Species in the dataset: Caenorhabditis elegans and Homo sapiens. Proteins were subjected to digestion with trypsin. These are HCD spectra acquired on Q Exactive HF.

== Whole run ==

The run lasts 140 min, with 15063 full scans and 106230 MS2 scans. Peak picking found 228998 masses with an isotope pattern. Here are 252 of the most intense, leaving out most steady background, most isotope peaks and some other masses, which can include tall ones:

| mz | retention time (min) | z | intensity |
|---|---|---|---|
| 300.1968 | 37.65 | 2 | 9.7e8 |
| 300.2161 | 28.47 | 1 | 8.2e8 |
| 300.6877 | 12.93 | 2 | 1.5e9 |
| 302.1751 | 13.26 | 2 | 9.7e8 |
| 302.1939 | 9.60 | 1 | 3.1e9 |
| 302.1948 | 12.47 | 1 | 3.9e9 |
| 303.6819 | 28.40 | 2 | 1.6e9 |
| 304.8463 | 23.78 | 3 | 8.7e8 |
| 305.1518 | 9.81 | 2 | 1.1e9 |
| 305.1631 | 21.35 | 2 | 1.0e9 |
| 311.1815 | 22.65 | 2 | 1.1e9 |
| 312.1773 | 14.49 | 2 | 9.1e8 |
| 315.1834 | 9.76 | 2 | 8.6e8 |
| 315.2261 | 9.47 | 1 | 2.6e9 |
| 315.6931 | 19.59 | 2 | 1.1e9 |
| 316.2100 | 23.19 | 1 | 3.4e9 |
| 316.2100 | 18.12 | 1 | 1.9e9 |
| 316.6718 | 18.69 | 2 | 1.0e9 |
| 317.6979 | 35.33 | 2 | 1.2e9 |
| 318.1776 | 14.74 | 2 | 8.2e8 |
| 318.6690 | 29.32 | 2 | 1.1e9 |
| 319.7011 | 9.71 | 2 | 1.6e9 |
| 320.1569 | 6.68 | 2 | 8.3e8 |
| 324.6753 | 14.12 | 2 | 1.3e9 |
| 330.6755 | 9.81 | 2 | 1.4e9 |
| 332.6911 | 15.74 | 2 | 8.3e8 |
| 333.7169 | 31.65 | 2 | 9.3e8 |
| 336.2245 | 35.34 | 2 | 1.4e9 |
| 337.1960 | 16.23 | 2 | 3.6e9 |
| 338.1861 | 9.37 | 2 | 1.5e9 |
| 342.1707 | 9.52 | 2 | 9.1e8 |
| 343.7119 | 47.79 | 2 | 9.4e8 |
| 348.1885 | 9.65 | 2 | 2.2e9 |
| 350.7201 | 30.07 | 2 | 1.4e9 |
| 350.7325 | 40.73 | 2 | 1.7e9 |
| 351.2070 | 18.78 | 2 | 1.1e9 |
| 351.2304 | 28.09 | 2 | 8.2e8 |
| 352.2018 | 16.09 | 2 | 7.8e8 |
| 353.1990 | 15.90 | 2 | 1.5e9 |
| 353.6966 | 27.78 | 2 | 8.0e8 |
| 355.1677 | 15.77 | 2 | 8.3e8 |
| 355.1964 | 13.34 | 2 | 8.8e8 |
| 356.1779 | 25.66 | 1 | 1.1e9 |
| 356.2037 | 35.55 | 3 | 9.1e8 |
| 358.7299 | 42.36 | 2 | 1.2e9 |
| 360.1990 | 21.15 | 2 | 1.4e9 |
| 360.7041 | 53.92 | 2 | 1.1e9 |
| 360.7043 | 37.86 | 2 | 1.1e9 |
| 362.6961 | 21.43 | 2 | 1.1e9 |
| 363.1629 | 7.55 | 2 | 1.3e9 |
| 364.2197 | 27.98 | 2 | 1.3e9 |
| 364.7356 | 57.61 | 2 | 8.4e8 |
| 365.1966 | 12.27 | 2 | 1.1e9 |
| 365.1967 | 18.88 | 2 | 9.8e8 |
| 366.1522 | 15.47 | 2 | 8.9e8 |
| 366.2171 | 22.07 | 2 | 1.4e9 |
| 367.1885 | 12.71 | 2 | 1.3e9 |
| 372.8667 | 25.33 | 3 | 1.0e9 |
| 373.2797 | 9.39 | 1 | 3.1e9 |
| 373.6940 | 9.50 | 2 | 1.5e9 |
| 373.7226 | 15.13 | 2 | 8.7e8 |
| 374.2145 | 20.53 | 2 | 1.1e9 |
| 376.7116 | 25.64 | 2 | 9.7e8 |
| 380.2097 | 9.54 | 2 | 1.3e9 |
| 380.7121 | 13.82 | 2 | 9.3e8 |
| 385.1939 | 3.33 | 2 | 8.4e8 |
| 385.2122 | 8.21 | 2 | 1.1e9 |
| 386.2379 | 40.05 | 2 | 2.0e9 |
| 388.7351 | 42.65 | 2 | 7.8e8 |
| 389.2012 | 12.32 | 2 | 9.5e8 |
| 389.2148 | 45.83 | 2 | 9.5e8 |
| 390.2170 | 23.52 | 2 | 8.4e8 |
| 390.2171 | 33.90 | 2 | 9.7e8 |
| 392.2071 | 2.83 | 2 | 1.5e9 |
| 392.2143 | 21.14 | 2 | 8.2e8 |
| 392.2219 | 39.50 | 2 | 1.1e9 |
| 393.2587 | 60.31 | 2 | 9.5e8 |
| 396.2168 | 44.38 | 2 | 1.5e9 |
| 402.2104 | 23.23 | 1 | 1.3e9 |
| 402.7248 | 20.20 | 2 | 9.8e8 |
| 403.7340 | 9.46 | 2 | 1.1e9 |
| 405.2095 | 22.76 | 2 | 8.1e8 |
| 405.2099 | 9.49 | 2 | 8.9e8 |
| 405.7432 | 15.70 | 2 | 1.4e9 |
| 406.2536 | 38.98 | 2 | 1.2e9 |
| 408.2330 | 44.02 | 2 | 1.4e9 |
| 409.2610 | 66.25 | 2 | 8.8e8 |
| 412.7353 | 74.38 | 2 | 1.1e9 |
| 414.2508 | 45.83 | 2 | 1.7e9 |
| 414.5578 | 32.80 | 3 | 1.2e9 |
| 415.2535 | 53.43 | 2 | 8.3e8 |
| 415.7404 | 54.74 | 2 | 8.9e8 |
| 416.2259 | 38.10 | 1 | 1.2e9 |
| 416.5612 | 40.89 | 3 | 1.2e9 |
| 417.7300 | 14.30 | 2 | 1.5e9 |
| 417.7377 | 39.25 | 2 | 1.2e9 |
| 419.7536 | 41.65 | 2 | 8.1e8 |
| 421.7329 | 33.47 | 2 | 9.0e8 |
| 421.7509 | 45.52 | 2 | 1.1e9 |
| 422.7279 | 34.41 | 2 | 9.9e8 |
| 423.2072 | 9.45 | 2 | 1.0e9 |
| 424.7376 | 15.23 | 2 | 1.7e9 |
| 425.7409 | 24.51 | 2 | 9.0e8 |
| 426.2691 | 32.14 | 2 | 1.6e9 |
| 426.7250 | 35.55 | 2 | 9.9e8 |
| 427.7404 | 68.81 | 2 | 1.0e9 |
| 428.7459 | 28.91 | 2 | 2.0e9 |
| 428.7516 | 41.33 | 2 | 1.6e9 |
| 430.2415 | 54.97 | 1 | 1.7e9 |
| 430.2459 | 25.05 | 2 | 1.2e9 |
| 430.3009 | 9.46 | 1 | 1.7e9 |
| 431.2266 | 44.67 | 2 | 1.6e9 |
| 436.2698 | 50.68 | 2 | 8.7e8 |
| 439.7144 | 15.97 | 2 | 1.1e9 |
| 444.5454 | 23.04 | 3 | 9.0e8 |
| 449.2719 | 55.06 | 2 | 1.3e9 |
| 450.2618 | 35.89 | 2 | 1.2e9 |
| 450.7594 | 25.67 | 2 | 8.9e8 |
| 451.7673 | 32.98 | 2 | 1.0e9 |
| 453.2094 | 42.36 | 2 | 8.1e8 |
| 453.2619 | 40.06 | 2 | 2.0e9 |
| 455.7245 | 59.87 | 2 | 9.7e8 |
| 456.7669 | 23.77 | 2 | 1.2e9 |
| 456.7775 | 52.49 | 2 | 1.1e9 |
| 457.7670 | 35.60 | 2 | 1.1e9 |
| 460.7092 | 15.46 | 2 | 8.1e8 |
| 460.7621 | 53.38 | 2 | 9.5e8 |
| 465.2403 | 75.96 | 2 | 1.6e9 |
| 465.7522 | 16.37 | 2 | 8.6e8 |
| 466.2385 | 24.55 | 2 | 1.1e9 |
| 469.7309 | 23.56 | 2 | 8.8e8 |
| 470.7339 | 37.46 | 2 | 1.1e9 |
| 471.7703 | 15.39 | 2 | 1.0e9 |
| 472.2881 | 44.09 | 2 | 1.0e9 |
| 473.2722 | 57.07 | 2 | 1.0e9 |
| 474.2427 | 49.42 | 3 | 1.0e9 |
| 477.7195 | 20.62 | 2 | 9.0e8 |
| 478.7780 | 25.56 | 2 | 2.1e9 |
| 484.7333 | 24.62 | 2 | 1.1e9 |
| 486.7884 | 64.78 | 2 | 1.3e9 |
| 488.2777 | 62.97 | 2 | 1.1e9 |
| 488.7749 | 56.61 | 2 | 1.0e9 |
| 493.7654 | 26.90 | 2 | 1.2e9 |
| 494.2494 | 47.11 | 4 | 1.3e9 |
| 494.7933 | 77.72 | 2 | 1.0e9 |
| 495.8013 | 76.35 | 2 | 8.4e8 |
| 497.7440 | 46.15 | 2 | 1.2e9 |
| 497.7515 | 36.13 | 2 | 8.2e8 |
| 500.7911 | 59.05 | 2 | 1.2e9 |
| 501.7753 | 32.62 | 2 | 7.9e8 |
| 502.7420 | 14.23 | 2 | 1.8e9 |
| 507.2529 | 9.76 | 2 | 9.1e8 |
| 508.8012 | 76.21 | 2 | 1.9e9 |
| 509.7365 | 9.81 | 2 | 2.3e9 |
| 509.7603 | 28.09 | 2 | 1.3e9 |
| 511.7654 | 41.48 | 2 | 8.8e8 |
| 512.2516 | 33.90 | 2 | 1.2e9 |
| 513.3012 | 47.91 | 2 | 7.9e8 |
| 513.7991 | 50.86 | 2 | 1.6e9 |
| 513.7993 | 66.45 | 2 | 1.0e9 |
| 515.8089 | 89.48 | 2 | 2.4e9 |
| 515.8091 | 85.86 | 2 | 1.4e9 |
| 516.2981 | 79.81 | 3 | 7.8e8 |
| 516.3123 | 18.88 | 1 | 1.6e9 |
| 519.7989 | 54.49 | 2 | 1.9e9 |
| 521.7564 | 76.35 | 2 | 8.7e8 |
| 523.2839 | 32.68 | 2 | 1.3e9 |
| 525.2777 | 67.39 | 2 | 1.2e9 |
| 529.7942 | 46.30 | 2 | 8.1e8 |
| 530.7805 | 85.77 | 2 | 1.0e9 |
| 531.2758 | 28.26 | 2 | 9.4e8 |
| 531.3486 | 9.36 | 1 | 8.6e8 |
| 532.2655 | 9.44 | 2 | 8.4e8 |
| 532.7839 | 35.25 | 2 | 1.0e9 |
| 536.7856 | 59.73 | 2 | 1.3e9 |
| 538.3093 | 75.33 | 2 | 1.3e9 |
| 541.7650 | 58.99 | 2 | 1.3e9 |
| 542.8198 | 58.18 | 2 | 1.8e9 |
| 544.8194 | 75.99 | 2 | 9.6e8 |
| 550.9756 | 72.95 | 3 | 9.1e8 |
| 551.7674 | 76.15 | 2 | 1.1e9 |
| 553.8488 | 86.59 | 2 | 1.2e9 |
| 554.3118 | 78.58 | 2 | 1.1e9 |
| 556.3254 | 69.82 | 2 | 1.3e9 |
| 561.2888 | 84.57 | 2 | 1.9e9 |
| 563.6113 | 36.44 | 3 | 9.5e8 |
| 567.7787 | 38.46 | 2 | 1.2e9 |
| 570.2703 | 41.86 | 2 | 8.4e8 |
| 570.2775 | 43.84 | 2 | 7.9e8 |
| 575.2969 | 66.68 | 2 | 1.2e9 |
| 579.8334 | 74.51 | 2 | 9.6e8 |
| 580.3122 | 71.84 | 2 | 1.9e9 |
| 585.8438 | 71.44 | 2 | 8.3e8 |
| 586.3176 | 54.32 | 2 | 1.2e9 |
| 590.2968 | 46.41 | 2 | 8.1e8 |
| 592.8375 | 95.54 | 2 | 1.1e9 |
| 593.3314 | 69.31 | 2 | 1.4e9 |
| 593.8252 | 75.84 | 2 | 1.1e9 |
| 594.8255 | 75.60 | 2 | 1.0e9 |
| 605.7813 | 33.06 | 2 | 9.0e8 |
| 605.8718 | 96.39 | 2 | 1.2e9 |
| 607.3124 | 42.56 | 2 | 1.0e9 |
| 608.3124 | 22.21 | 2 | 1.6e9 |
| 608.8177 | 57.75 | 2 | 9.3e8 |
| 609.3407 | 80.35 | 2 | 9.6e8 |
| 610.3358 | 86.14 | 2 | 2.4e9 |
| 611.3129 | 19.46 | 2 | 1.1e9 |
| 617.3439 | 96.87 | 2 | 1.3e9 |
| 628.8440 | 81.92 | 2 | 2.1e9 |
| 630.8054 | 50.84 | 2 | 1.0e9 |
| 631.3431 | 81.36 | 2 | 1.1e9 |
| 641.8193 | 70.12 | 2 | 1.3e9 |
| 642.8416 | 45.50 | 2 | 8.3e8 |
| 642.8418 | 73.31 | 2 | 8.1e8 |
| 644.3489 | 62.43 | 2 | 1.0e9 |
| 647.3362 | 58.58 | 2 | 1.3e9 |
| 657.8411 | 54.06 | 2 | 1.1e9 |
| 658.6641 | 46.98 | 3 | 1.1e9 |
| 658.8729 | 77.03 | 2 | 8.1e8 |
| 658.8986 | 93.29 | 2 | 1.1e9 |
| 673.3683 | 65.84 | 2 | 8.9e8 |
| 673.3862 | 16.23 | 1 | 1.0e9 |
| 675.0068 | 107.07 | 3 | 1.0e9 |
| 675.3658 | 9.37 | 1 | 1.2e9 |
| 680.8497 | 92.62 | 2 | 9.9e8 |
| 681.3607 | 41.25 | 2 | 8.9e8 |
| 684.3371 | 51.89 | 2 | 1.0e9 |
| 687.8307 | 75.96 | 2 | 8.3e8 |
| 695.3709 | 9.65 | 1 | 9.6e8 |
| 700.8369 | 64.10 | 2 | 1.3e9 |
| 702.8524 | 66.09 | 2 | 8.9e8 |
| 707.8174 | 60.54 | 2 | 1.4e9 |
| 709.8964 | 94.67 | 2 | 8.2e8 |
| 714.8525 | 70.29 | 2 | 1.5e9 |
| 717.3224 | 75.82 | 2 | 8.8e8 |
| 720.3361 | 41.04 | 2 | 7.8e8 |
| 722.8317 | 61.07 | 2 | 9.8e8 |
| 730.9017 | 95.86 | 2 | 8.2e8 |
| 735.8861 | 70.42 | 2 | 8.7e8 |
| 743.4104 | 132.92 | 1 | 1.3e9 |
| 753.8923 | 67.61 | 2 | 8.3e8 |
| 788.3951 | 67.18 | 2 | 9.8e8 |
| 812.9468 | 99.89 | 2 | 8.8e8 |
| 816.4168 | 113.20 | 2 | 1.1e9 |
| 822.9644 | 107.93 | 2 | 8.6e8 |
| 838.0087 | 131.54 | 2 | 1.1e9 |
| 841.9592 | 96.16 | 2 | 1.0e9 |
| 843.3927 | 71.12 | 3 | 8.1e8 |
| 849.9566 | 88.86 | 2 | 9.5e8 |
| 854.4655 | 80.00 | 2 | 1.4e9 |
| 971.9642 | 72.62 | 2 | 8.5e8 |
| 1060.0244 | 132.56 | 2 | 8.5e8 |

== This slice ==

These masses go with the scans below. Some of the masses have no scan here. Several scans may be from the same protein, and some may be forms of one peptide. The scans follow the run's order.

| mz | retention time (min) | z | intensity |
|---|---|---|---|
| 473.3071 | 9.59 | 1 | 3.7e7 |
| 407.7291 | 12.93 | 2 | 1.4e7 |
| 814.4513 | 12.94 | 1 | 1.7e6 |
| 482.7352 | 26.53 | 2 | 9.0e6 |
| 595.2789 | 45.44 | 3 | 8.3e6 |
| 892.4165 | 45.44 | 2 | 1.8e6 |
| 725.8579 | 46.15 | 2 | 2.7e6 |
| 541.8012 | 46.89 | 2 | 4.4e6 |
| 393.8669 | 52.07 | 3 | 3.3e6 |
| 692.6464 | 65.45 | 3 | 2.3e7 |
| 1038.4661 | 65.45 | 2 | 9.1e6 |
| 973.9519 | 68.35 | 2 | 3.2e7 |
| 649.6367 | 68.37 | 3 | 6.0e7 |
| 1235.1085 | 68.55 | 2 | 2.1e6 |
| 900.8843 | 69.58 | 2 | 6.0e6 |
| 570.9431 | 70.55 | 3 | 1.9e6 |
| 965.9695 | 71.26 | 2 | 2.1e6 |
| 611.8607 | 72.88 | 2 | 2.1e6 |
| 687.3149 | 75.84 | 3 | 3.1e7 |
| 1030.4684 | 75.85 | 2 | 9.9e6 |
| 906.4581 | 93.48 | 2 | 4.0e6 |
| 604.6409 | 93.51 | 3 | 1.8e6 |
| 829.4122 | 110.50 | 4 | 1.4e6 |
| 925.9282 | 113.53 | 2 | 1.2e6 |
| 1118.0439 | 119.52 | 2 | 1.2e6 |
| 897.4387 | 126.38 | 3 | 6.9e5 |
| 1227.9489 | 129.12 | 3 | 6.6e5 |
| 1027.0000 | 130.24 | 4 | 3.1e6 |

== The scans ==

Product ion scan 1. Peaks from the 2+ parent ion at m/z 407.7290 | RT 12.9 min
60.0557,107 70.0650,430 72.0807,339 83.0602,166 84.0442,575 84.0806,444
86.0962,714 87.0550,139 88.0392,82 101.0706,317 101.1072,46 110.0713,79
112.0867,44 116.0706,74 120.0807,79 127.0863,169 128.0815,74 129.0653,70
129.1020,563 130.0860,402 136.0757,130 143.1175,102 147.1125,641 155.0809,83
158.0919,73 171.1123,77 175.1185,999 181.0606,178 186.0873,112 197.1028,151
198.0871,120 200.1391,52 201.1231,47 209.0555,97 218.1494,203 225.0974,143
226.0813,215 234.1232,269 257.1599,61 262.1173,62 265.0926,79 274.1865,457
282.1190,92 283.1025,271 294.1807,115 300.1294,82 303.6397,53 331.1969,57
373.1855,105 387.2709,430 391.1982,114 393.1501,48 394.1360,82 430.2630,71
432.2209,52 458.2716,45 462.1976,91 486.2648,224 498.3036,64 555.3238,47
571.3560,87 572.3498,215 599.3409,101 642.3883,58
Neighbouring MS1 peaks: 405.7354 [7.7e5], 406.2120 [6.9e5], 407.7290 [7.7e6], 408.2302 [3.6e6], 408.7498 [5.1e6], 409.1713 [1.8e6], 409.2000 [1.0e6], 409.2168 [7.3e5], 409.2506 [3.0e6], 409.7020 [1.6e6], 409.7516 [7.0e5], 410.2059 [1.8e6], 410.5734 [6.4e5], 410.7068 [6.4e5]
Call: QNGQLVR 99%
Source protein: Mitochondrial fission factor (MFF, Q9GZY8, Homo sapiens)
Annotation:
175.1185: y1
274.1865: y2
387.2709: y3
572.3498: y5
300.1294: b3
158.0919: y1-NH3
257.1599: y2-NH3
498.3036: y4-NH3
555.3238: y5-NH3
225.0974: b2-H2O
226.0813: b2-NH3
282.1190: b3-H2O
283.1025: b3-NH3
101.0706: a1
72.0807: imm V
84.0442: imm Q-NH3
86.0962: imm L/I
87.0550: imm N
112.0867: imm R-NH3

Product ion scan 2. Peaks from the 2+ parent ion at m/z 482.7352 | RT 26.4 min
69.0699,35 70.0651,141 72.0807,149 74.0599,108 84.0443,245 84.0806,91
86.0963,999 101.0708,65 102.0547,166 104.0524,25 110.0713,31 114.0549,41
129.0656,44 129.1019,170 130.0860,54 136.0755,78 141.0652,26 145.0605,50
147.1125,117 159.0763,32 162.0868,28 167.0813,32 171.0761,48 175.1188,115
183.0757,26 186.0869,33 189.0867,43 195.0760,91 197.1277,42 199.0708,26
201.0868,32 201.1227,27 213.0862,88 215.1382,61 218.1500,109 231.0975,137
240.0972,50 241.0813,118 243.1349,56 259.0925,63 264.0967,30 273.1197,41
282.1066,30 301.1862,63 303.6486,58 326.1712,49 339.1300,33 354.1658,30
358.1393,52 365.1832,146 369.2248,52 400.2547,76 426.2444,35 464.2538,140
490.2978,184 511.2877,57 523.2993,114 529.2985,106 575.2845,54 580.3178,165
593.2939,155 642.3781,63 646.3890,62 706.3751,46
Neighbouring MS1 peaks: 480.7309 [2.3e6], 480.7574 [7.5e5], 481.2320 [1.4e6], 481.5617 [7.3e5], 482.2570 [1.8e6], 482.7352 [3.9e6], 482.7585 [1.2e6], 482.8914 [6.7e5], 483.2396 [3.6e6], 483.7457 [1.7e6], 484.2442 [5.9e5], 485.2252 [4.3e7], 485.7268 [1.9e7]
Call: EEIEVM[Oxidation]AK 99%
Source protein: CAAX prenyl protease 1 homolog (ZMPSTE24, O75844, Homo sapiens)
Annotation:
147.1125: y1
218.1500: y2
365.1832: y3
464.2538: y4
593.2939: y5
706.3751: y6
259.0925: b2
129.1019: y1-H2O
130.0860: y1-NH3
201.1227: y2-NH3
301.1862: y3-CH4SO
400.2547: y4-CH4SO
529.2985: y5-CH4SO
575.2845: y5-H2O
642.3781: y6-CH4SO
241.0813: b2-H2O
354.1658: b3-H2O
102.0547: a1
231.0975: a2
215.1382: internal EI-CO
243.1349: internal EI
72.0807: imm V
84.0443: imm E-H2O
84.0806: imm K-NH3
86.0963: imm L/I
104.0524: imm M

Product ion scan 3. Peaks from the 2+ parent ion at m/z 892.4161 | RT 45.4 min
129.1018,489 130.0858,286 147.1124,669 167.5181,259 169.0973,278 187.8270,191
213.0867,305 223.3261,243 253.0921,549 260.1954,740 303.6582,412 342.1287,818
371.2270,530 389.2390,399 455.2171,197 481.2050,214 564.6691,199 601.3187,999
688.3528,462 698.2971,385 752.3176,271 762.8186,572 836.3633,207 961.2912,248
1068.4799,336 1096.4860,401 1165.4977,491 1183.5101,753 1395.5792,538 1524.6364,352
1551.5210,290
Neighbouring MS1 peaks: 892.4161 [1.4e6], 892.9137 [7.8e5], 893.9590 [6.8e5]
Call: HDLDRDC[Carbamidomethyl]ALSPDELK 99%
Source protein: Mitochondrial Rho GTPase 1 (RHOT1, Q8IXI2, Homo sapiens)
Annotation:
147.1124: y1
260.1954: y2
389.2390: y3
601.3187: y5
688.3528: y6
253.0921: b2
481.2050: b4
752.3176: b6
1096.4860: b9
1183.5101: b10
1395.5792: b12
698.2971: b12++
1524.6364: b13
762.8186: b13++
129.1018: y1-H2O
130.0858: y1-NH3
371.2270: y3-H2O
1165.4977: b10-H2O
1068.4799: a9
213.0867: internal PD
342.1287: internal PDE

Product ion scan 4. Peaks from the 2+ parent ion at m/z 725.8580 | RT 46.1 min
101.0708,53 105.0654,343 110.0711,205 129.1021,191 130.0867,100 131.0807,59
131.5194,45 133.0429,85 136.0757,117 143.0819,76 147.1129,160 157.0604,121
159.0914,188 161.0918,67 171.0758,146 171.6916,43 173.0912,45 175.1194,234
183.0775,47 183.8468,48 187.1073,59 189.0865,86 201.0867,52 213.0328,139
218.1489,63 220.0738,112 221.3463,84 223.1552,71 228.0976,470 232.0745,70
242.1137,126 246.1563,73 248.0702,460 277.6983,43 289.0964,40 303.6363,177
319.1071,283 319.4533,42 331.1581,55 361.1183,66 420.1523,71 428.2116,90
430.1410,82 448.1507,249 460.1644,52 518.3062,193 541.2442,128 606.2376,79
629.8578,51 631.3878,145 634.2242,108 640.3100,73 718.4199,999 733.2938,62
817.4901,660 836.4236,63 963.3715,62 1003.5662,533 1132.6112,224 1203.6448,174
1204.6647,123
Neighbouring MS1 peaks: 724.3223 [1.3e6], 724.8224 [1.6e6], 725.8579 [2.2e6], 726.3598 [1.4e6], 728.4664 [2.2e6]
Call: SC[Carbamidomethyl]AEWVSLSK[Carbamidomethyl]AR 75%; or none of these 25%
Source protein: ATP synthase peripheral stalk subunit d, mitochondrial (ATP5PD, O75947, Homo sapiens), if the peptide is right
Annotation:
175.1194: y1
246.1563: y2
518.3062: y4
631.3878: y5
718.4199: y6
817.4901: y7
1003.5662: y8
1132.6112: y9
1203.6448: y10
248.0702: b2
319.1071: b3
448.1507: b4
634.2242: b5
733.2938: b6
430.1410: b4-H2O
220.0738: a2
420.1523: a4
606.2376: a5
173.0912: internal AE-CO
183.0775: internal AE-H2O
187.1073: internal VS
201.0867: internal AE
232.0745: internal C[Carbamidomethyl]A
361.1183: internal C[Carbamidomethyl]AE
133.0429: imm C(cam)
159.0914: imm W

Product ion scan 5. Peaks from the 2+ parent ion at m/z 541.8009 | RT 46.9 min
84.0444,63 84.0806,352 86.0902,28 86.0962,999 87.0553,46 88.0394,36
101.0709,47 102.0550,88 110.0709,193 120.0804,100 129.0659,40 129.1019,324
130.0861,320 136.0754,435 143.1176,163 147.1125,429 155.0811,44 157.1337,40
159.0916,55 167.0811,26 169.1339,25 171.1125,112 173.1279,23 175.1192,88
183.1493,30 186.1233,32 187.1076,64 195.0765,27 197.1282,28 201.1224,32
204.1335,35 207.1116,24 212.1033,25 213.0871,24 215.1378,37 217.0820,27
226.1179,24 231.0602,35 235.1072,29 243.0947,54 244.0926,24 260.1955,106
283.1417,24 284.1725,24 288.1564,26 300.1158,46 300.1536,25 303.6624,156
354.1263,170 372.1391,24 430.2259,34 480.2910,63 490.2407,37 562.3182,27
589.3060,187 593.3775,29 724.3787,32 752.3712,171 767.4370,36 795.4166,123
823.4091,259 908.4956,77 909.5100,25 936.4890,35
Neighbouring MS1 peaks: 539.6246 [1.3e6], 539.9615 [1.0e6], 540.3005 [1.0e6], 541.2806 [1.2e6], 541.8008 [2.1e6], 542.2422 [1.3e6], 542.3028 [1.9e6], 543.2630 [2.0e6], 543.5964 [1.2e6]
Call: RDAFVYAIK 98%
Source protein: Transmembrane 9 superfamily member 3 (TM9SF3, Q9HD45, Homo sapiens)
Annotation:
147.1125: y1
260.1955: y2
490.2407: b4
589.3060: b5
752.3712: b6
823.4091: b7
936.4890: b8
129.1019: y1-H2O
130.0861: y1-NH3
908.4956: y8-H2O
724.3787: a6
795.4166: a7
207.1116: internal YA-CO
235.1072: internal YA
84.0806: imm K-NH3
86.0962: imm L/I
88.0394: imm D
120.0804: imm F
136.0754: imm Y

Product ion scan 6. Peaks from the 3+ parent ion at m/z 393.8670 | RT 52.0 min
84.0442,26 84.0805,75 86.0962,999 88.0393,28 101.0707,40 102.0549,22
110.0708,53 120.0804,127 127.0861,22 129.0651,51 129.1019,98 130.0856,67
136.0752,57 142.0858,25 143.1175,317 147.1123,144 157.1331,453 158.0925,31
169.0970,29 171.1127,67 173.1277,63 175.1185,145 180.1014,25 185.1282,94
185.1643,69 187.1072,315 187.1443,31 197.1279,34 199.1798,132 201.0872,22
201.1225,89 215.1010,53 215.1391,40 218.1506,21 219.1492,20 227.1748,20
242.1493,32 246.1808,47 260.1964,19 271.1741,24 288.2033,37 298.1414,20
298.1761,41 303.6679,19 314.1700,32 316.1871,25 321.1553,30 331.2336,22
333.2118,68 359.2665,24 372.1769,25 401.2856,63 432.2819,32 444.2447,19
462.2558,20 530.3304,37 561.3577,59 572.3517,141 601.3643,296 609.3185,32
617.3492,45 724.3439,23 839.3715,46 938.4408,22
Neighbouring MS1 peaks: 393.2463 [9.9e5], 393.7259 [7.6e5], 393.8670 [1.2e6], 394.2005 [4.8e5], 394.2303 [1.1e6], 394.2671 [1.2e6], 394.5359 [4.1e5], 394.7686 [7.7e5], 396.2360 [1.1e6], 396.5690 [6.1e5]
Call: AGLVDDFEK[Carboxymethyl]K 75%; or none of these 25%
Source protein: ATP synthase peripheral stalk subunit d, mitochondrial (ATP5PD, O75947, Homo sapiens), if the peptide is right
Annotation:
147.1123: y1
333.2118: y2
462.2558: y3
609.3185: y4
724.3439: y5
839.3715: y6
938.4408: y7
129.0651: b2
242.1493: b3
129.1019: y1-H2O
130.0856: y1-NH3
316.1871: y2-NH3
444.2447: y3-H2O
101.0707: a2
84.0442: imm E-H2O
84.0805: imm K-NH3
86.0962: imm L/I
88.0393: imm D
102.0549: imm E
120.0804: imm F

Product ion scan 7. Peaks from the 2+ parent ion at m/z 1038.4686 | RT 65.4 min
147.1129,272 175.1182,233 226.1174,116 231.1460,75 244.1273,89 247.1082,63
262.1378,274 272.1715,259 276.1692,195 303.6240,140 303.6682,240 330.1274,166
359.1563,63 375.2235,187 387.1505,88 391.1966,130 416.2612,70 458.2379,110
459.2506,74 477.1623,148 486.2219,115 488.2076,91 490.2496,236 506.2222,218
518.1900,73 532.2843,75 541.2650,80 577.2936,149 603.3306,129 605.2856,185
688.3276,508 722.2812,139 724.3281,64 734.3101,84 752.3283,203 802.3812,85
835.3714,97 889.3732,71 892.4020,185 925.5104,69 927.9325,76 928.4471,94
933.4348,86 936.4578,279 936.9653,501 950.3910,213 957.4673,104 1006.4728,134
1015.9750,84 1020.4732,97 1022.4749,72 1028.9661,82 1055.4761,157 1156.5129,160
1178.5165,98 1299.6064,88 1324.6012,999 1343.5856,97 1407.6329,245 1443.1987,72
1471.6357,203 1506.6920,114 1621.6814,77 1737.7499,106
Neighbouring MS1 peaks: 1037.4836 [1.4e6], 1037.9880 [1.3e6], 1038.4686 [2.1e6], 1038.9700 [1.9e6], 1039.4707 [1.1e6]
Call: FKDDVM[Oxidation]PATYC[Carbamidomethyl]EIDLDK 99%
Source protein: Transmembrane 9 superfamily member 3 (TM9SF3, Q9HD45, Homo sapiens)
Annotation:
147.1129: y1
262.1378: y2
375.2235: y3
490.2496: y4
603.3306: y5
892.4020: y7
1055.4761: y8
1156.5129: y9
1324.6012: y11
1471.6357: y12
276.1692: b2
391.1966: b3
506.2222: b4
605.2856: b5
752.3283: b6
244.1273: y2-H2O
1407.6329: y12-CH4SO
488.2076: b4-H2O
688.3276: b6-CH4SO
734.3101: b6-H2O
957.4673: b9-CH4SO
577.2936: a5
724.3281: a6
330.1274: internal DDV
359.1563: internal KDD
477.1623: internal DDVM[Oxidation]
518.1900: internal C[Carbamidomethyl]EID
722.2812: internal PATYC[Carbamidomethyl]E

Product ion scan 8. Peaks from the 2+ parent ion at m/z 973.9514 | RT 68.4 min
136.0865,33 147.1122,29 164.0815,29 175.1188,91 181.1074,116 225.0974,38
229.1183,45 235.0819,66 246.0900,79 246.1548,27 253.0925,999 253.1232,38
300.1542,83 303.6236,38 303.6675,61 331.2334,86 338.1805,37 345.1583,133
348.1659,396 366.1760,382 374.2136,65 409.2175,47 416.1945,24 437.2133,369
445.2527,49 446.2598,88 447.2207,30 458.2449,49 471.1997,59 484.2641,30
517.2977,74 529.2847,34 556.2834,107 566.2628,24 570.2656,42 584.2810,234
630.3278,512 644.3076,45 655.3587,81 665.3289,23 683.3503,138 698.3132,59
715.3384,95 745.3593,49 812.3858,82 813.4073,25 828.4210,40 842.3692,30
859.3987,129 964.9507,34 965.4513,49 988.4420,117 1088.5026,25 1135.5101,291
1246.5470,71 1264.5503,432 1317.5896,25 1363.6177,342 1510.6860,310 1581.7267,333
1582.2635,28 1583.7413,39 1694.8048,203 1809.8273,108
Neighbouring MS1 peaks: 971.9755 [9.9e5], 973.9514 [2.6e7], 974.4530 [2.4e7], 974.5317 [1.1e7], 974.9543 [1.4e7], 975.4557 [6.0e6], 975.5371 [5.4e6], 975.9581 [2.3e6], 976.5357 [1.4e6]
Call: HDIAFVEFENDGQAGAAR 99%
Source protein: U2 small nuclear ribonucleoprotein B'' (SNRPB2, P08579, Homo sapiens)
Annotation:
175.1188: y1
246.1548: y2
374.2136: y4
445.2527: y5
630.3278: y7
745.3593: y8
859.3987: y9
988.4420: y10
1135.5101: y11
1264.5503: y12
1363.6177: y13
1510.6860: y14
1581.7267: y15
1694.8048: y16
1809.8273: y17
253.0925: b2
366.1760: b3
437.2133: b4
584.2810: b5
683.3503: b6
812.3858: b7
1088.5026: b9
556.2834: y6-NH3
842.3692: y9-NH3
1246.5470: y12-H2O
235.0819: b2-H2O
348.1659: b3-H2O
225.0974: a2
338.1805: a3
409.2175: a4
655.3587: a6
964.9507: precursor-H2O++
229.1183: internal DI
300.1542: internal DIA
447.2207: internal DIAF
965.4513: precursor-H2O++ iso1

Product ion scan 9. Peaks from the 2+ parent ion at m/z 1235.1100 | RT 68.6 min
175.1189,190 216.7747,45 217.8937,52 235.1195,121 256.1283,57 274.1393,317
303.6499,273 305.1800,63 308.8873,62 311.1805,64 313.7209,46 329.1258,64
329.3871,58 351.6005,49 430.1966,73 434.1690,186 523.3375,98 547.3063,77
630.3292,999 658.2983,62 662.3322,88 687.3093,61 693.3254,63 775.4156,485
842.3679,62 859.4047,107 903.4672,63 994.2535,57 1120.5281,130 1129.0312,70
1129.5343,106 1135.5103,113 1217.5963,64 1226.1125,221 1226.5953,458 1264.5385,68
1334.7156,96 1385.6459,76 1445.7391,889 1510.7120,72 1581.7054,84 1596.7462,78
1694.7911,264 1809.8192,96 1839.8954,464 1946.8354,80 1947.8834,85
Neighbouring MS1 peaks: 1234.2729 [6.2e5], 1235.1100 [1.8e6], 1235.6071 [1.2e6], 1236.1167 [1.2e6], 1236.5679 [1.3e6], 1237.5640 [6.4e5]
Against scan 8, this peptide measures about 522.32 Da heavier. Recurring here: scan 8's y7, y9, y11, y12, y14, y15, y16 and y17. Moved by the same mass: scan 8's b2 to 775.4156 (b7 here), b7 to 1334.7156 (b12 here).
Call: LVPGRHDIAFVEFENDGQAGAAR 99%
Source protein: U2 small nuclear ribonucleoprotein B'' (SNRPB2, P08579, Homo sapiens)
Annotation:
175.1189: y1
630.3292: y7
859.4047: y9
1135.5103: y11
1264.5385: y12
1510.7120: y14
1581.7054: y15
1694.7911: y16
1809.8192: y17
1129.0312: y21++
523.3375: b5
775.4156: b7
1334.7156: b12
1839.8954: b16
842.3679: y9-NH3
1120.5281: y21-NH3++
1226.1125: precursor-H2O++
1226.5953: precursor-NH3++
311.1805: internal PGR
1129.5343: y21++ iso1

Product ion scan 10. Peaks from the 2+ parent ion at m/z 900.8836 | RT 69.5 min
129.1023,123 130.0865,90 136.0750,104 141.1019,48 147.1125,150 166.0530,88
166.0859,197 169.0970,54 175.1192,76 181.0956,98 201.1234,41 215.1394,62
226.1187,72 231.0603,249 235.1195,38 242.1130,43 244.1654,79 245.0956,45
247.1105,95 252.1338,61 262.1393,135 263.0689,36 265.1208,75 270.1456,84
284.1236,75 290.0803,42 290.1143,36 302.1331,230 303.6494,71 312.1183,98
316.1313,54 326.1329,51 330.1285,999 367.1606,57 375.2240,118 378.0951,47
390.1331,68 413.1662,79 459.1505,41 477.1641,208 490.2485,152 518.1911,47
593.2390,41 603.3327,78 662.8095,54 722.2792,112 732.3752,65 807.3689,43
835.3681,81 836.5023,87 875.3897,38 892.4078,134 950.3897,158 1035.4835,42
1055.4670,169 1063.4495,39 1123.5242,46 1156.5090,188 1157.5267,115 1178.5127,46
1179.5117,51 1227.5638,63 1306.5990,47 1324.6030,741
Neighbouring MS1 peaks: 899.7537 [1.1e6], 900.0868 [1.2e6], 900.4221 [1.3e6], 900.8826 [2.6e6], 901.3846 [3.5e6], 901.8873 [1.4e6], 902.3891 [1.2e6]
Compared with scan 7, this peptide measures about 275.17 Da lighter. The peaks in common include scan 7's y2, y3, y4, y5, y7, y8, y9 and y11. Shifted by that mass: scan 7's b6 to 477.1641 (b4 here).
Call: DDVM[Oxidation]PATYC[Carbamidomethyl]EIDLDK 99%
Source protein: Transmembrane 9 superfamily member 3 (TM9SF3, Q9HD45, Homo sapiens)
Annotation:
147.1125: y1
262.1393: y2
375.2240: y3
490.2485: y4
603.3327: y5
732.3752: y6
892.4078: y7
1055.4670: y8
1156.5090: y9
1324.6030: y11
662.8095: y11++
231.0603: b2
330.1285: b3
477.1641: b4
129.1023: y1-H2O
130.0865: y1-NH3
1306.5990: y11-H2O
312.1183: b3-H2O
413.1662: b4-CH4SO
459.1505: b4-H2O
302.1331: a3
141.1019: internal PA-CO
169.0970: internal PA
245.0956: internal M[Oxidation]P
247.1105: internal VM[Oxidation]
252.1338: internal PAT-H2O
270.1456: internal PAT
290.0803: internal C[Carbamidomethyl]E
316.1313: internal M[Oxidation]PA
518.1911: internal C[Carbamidomethyl]EID
593.2390: internal PATYC[Carbamidomethyl]
722.2792: internal PATYC[Carbamidomethyl]E
136.0750: imm Y

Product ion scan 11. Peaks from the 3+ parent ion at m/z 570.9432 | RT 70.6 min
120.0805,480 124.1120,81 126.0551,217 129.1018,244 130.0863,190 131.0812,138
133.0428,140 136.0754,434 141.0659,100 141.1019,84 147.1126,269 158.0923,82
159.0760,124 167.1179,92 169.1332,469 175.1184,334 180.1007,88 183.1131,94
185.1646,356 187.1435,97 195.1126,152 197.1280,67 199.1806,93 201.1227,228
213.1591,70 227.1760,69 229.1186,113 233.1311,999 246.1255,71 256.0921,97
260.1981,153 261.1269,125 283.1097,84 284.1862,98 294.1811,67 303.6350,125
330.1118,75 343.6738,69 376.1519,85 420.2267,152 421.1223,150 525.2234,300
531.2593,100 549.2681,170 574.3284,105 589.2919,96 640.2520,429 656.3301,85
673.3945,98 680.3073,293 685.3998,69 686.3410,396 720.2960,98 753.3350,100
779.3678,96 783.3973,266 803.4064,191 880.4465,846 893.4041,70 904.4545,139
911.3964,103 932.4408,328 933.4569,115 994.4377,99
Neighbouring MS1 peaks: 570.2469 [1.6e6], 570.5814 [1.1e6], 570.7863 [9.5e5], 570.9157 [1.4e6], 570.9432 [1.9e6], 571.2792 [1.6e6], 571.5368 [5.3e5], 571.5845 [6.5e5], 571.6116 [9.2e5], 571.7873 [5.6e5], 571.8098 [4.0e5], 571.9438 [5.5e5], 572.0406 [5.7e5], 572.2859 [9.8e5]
Call: VIDRDGFEVMEC[Carbamidomethyl]IK 99%
Source protein: WD repeat-containing protein 70 (WDR70, Q9NW82, Homo sapiens)
Annotation:
147.1126: y1
260.1981: y2
420.2267: y3
549.2681: y4
680.3073: y5
779.3678: y6
213.1591: b2
656.3301: b6
803.4064: b7
932.4408: b8
129.1018: y1-H2O
130.0863: y1-NH3
531.2593: y4-H2O
185.1646: a2
904.4545: a8
421.1223: internal MEC[Carbamidomethyl]
120.0805: imm F
133.0428: imm C(cam)
Further peaks fit a co-eluting peptide: M[Oxidation]LPPPPMWR (2+, m/z 570.79): y1 175.1184, b2 261.1269, y4 589.2919, y5 686.3410, y6 783.3973, y7 880.4465

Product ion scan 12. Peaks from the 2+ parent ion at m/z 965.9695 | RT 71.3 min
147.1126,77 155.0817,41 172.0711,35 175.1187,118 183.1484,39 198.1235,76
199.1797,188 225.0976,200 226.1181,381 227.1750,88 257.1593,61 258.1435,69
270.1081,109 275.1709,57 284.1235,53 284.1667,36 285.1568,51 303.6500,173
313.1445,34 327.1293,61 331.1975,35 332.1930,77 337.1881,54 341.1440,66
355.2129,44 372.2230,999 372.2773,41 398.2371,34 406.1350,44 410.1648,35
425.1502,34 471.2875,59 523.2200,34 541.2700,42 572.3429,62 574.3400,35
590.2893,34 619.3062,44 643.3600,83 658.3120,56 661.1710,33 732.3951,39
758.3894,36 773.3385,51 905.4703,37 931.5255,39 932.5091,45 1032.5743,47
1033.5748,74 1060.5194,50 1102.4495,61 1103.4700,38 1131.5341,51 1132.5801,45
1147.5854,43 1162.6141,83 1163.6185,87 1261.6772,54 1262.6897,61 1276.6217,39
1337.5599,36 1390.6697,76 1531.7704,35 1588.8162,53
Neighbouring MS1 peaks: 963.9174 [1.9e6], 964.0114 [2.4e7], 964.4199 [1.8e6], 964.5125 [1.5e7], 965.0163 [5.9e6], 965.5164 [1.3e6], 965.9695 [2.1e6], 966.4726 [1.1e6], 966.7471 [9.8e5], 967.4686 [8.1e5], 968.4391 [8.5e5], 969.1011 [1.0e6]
Call: GPADSLSTAAGAAELSAEGAGK 90%
Source protein: Interferon regulatory factor 2-binding protein 2 (IRF2BP2, Q7Z5L9, Homo sapiens)
Annotation:
147.1126: y1
275.1709: y3
332.1930: y4
619.3062: y7
732.3951: y8
1060.5194: y12
1390.6697: y16
155.0817: b2
226.1181: b3
341.1440: b4
541.2700: b6
257.1593: y3-H2O
258.1435: y3-NH3
410.1648: b5-H2O
198.1235: a3
284.1235: internal PAD

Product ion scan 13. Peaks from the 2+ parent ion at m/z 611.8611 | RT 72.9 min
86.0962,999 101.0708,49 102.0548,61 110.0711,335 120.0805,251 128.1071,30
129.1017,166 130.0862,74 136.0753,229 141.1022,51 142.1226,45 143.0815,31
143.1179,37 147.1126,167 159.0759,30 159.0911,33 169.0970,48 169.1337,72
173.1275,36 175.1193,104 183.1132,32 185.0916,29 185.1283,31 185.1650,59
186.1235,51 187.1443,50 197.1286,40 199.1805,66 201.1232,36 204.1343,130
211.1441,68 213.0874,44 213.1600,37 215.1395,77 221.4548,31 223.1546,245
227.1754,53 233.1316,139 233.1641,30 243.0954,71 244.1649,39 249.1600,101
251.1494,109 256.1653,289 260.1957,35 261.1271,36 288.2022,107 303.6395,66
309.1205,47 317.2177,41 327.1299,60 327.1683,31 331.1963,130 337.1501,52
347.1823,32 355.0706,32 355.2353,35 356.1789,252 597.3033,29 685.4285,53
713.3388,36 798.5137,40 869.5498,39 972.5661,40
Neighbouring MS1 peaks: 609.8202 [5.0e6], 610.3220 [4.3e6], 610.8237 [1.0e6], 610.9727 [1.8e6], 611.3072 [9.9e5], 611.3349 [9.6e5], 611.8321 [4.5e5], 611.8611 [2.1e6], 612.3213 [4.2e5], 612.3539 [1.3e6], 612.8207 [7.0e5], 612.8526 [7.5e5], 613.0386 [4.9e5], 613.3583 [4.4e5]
Call: none found

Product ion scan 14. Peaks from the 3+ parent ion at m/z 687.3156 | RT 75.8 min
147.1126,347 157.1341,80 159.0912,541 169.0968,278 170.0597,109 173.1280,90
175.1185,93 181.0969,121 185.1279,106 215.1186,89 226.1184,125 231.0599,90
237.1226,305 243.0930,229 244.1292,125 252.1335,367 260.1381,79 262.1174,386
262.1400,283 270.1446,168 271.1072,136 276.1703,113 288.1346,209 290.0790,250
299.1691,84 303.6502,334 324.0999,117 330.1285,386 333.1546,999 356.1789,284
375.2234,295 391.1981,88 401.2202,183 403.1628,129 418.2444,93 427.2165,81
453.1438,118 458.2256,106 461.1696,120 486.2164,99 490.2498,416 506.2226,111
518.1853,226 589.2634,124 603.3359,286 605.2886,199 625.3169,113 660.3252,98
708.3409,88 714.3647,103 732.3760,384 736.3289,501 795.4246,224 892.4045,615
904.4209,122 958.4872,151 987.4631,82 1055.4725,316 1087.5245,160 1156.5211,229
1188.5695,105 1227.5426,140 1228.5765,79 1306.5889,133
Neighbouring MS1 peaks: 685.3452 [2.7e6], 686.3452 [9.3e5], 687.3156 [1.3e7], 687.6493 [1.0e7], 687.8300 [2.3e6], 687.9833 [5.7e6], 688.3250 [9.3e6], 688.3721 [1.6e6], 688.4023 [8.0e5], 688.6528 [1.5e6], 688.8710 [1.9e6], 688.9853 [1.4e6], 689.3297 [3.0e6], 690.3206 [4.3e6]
Against scan 7, the neutral mass is about 16.00 Da lighter. Shared peaks include scan 7's y1, y2, y3, y4, y5, y7, y8 and y9. Shifted by that mass: scan 7's b6 to 736.3289.
Call: FKDDVMPATYC[Carbamidomethyl]EIDLDK 99%
Source protein: Transmembrane 9 superfamily member 3 (TM9SF3, Q9HD45, Homo sapiens)
Annotation:
147.1126: y1
262.1400: y2
375.2234: y3
490.2498: y4
603.3359: y5
732.3760: y6
892.4045: y7
1055.4725: y8
1156.5211: y9
1227.5426: y10
276.1703: b2
391.1981: b3
506.2226: b4
605.2886: b5
736.3289: b6
904.4209: b8
244.1292: y2-H2O
714.3647: y6-H2O
1306.5889: y11-H2O
987.4631: b9-H2O
708.3409: a6
252.1335: internal PAT-H2O
270.1446: internal PAT
330.1285: internal DDV
403.1628: internal C[Carbamidomethyl]EI
453.1438: internal YC[Carbamidomethyl]E
458.2256: internal KDDV
461.1696: internal DDVM
Further peaks fit a co-eluting peptide: WTEYGLTFTEK (2+, m/z 687.83): b2 288.1346, y5 625.3169, y7 795.4246, y8 958.4872, y9 1087.5245, y10 1188.5695

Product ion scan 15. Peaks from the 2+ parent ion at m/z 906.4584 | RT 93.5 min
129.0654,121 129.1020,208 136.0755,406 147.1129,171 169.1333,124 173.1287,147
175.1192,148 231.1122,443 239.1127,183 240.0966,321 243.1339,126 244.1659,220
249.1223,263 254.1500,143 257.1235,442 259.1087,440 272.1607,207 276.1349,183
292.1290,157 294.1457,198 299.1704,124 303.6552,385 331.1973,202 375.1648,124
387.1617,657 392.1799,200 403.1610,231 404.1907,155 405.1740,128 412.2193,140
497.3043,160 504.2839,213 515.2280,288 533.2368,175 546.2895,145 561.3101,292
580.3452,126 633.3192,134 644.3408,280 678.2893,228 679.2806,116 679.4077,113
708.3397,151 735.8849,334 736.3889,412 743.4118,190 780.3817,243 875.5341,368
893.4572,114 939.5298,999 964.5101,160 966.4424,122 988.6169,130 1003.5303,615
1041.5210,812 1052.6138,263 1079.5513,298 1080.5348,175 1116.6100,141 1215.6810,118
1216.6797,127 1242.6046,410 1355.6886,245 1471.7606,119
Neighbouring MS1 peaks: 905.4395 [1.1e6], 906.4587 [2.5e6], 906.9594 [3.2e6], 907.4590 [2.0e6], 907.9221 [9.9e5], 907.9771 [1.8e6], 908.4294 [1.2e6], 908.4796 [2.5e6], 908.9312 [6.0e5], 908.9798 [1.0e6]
Call: IGQSALYDALFSSQSPK 99%
Source protein: RANBP2-like and GRIP domain-containing protein 5/6 (RGPD5, Q99666, Homo sapiens) (or a close relative)
Annotation:
147.1129: y1
244.1659: y2
331.1973: y3
546.2895: y5
633.3192: y6
780.3817: y7
964.5101: y9
1079.5513: y10
1242.6046: y11
1355.6886: y12
299.1704: b3
129.1020: y1-H2O
136.0755: imm Y

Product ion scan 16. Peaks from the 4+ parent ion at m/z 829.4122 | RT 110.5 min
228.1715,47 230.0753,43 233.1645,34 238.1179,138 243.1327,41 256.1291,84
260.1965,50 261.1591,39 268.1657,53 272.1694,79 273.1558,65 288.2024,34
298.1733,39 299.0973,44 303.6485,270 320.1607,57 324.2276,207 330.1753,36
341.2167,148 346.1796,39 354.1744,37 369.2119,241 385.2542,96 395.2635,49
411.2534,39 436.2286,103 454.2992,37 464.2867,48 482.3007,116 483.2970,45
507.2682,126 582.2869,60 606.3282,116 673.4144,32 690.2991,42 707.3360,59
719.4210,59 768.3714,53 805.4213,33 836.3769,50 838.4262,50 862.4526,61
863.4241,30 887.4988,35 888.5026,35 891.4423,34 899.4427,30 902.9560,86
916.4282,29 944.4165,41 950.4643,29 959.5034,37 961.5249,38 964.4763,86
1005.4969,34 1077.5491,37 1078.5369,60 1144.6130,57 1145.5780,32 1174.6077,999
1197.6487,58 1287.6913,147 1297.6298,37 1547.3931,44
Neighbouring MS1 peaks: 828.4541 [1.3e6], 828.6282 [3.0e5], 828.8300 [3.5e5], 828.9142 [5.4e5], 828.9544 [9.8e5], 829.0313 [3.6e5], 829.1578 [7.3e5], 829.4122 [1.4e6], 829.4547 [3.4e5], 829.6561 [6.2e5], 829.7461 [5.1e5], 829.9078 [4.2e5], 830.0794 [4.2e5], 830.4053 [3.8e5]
Call: NDSLYGISNIDTTIEGTSDDLTVVDAASLRR at M+3 55%; or none of these 45%
Source protein: a variant or close relative of Mitochondrial fission factor (MFF, Q9GZY8, Homo sapiens), if the peptide is right
Annotation:
673.4144: y6
887.4988: y8
838.4262: y16++
902.9560: y17++
959.5034: y18++
1174.6077: y22++
230.0753: b2
299.0973: b3-H2O
888.5026: y8 iso1

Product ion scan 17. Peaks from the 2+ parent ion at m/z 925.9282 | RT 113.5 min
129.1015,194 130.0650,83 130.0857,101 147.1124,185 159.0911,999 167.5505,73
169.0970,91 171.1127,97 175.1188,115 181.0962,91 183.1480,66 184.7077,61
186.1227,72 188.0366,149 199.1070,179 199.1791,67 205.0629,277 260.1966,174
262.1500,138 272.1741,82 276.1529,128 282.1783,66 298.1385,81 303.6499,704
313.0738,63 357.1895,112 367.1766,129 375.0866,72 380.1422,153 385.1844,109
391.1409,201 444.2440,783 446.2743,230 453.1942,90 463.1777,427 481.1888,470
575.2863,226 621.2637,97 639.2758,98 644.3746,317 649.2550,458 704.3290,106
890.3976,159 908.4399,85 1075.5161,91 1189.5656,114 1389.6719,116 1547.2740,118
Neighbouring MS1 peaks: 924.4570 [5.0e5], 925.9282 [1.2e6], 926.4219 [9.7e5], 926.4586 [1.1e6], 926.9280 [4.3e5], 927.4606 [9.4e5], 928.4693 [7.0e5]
Call: GM[Oxidation]WASLDALWEMPAEK 99%
Source protein: CAAX prenyl protease 1 homolog (ZMPSTE24, O75844, Homo sapiens)
Annotation:
147.1124: y1
276.1529: y2
444.2440: y4
575.2863: y5
704.3290: y6
890.3976: y7
1189.5656: y10
1389.6719: y12
205.0629: b2
391.1409: b3
129.1015: y1-H2O
130.0857: y1-NH3
298.1385: internal PAE
159.0911: imm W

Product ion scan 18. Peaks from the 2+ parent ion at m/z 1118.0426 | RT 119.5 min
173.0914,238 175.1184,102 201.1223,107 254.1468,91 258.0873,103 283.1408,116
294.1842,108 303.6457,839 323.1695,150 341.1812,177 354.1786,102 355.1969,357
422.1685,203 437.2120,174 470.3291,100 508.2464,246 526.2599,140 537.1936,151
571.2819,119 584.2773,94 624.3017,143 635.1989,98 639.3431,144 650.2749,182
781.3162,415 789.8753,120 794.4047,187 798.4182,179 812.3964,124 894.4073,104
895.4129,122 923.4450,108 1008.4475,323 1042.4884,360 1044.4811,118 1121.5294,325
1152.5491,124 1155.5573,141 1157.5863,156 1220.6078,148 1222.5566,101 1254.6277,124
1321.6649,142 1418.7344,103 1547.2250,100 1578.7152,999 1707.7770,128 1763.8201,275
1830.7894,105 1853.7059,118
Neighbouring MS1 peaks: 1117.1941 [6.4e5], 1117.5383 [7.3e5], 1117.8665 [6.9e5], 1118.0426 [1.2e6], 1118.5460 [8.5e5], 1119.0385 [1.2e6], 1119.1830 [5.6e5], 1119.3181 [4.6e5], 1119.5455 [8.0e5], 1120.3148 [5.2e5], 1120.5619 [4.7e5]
Call: TALSVGGAPC[Carbamidomethyl]TVLNIMLDC[Carbamidomethyl]DK 99%
Source protein: Beta-1,4-galactosyltransferase 7 (B4GALT7, Q9UBV7, Homo sapiens)
Annotation:
422.1685: y3
537.1936: y4
650.2749: y5
781.3162: y6
894.4073: y7
1008.4475: y8
1121.5294: y9
1220.6078: y10
1321.6649: y11
1578.7152: y13
789.8753: y13++
1763.8201: y16
173.0914: b2
923.4450: y17-NH3++
355.1969: b4-H2O
639.3431: b8-H2O
201.1223: internal LS
258.0873: internal PC[Carbamidomethyl]
283.1408: internal GGAP

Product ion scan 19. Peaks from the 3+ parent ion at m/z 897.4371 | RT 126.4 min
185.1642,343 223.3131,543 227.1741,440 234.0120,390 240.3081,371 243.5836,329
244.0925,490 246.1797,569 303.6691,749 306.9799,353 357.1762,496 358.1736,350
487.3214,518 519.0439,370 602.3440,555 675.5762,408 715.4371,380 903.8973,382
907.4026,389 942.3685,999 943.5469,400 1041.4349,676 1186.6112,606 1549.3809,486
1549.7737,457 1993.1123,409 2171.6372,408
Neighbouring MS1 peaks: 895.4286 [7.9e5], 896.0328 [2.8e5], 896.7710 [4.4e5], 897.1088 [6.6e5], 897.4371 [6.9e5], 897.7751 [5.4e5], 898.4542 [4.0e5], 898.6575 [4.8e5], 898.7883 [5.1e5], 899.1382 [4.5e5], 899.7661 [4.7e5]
Call: none found

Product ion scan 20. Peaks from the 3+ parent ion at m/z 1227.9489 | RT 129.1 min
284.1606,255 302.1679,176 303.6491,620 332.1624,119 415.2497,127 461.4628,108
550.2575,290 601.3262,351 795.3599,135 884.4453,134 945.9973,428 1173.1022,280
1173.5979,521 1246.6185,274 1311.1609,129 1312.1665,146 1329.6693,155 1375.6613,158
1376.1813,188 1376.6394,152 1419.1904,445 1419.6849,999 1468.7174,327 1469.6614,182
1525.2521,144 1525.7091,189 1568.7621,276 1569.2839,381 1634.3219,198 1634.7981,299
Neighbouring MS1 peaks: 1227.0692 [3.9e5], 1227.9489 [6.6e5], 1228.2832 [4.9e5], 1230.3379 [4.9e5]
Call: TSLIMSLVSEEFPEEVPPRAEEITIPADVTPER 90%
Source protein: Mitochondrial Rho GTPase 1 (RHOT1, Q8IXI2, Homo sapiens)
Annotation:
601.3262: y5
884.4453: y8
945.9973: y17++
1173.1022: y21++
1246.6185: y22++
1311.1609: y23++
1375.6613: y24++
1419.1904: y25++
1468.7174: y26++
1525.2521: y27++
1568.7621: y28++
1634.3219: y29++
302.1679: b3
415.2497: b4
284.1606: b3-H2O
332.1624: internal IMS
1173.5979: y21++ iso1
1419.6849: y25++ iso1

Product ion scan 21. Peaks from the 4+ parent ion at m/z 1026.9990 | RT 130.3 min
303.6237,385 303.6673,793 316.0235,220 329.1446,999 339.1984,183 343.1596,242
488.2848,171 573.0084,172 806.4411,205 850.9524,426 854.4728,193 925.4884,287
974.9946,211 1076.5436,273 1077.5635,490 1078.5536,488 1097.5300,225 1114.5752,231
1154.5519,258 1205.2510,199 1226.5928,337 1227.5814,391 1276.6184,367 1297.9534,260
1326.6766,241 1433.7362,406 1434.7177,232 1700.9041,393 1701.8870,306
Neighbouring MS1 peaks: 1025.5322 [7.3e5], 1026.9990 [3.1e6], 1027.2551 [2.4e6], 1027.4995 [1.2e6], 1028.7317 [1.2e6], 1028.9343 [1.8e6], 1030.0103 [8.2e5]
Call: NVDVSENEMEEIFHQILQTM[Oxidation]PGIATFSSRPQAVQGGK at M+1 50%; or NVDVSENEM[Oxidation]EEIFHQILQTMPGIATFSSRPQAVQGGK at M+1 5%; or none of these 45%
The fragments leave the site open.
Source protein: Translation initiation factor IF-3, mitochondrial (MTIF3, Q9H2K0, Homo sapiens), if the peptide is right
Annotation (best match):
488.2848: y5
1114.5752: y11
1433.7362: y14
1700.9041: y17
850.9524: y17++
974.9946: y19++
329.1446: b3
339.1984: internal PGIA

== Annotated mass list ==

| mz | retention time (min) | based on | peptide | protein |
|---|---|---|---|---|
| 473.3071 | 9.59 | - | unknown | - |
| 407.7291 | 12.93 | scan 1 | QNGQLVR | MFF |
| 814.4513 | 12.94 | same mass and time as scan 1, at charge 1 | QNGQLVR | MFF |
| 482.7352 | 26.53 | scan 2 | EEIEVM[Oxidation]AK | ZMPSTE24 |
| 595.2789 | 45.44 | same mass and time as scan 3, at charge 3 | HDLDRDC[Carbamidomethyl]ALSPDELK | RHOT1 |
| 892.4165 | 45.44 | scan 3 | HDLDRDC[Carbamidomethyl]ALSPDELK | RHOT1 |
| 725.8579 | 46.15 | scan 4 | SC[Carbamidomethyl]AEWVSLSK[Carbamidomethyl]AR (uncertain) | ATP5PD, if the peptide is right |
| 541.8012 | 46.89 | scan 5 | RDAFVYAIK | TM9SF3 |
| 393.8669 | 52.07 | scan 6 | AGLVDDFEK[Carboxymethyl]K (uncertain) | ATP5PD, if the peptide is right |
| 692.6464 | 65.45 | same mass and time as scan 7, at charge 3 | FKDDVM[Oxidation]PATYC[Carbamidomethyl]EIDLDK | TM9SF3 |
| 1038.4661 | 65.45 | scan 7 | FKDDVM[Oxidation]PATYC[Carbamidomethyl]EIDLDK | TM9SF3 |
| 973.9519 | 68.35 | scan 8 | HDIAFVEFENDGQAGAAR | SNRPB2 |
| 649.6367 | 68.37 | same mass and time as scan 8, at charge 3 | HDIAFVEFENDGQAGAAR | SNRPB2 |
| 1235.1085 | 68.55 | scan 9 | LVPGRHDIAFVEFENDGQAGAAR | SNRPB2 |
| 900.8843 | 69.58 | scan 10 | DDVM[Oxidation]PATYC[Carbamidomethyl]EIDLDK | TM9SF3 |
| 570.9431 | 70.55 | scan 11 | VIDRDGFEVMEC[Carbamidomethyl]IK | WDR70 |
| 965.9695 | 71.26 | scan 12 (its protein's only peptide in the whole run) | GPADSLSTAAGAAELSAEGAGK | IRF2BP2 (rests on one peptide) |
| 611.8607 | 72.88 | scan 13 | unknown | - |
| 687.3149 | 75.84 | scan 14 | FKDDVMPATYC[Carbamidomethyl]EIDLDK | TM9SF3 |
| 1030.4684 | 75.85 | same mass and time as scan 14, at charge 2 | FKDDVMPATYC[Carbamidomethyl]EIDLDK | TM9SF3 |
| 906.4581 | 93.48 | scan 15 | IGQSALYDALFSSQSPK | RGPD5 (or a close relative) |
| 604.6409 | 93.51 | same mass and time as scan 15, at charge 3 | IGQSALYDALFSSQSPK | RGPD5 (or a close relative) |
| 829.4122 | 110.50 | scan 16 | NDSLYGISNIDTTIEGTSDDLTVVDAASLRR at M+3 (uncertain) | a variant or close relative of MFF, if the peptide is right |
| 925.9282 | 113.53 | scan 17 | GM[Oxidation]WASLDALWEMPAEK | ZMPSTE24 |
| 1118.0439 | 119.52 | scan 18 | TALSVGGAPC[Carbamidomethyl]TVLNIMLDC[Carbamidomethyl]DK | B4GALT7 |
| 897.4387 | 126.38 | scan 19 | unknown | - |
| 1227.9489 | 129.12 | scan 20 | TSLIMSLVSEEFPEEVPPRAEEITIPADVTPER | RHOT1 |
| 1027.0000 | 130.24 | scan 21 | NVDVSENEMEEIFHQILQTM[Oxidation]PGIATFSSRPQAVQGGK at M+1 (uncertain) | MTIF3, if the peptide is right |

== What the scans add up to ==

- Scans 2 and 17: 2 peptides of CAAX prenyl protease 1 homolog (ZMPSTE24, O75844, Homo sapiens). These scans cover residues 2-17 and 236-243 of its 475 residues.
- Scans 3 and 20: 2 peptides of Mitochondrial Rho GTPase 1 (RHOT1, Q8IXI2, Homo sapiens). These scans cover residues 18-50 and 316-330 of its 618 residues.
- Scans 5, 7, 10 and 14: 3 peptides of Transmembrane 9 superfamily member 3 (TM9SF3, Q9HD45, Homo sapiens). These scans cover residues 98-114 and 117-125 of its 589 residues.
- Scans 8 and 9: 2 peptides of U2 small nuclear ribonucleoprotein B'' (SNRPB2, P08579, Homo sapiens). These scans cover residues 182-204 of its 225 residues.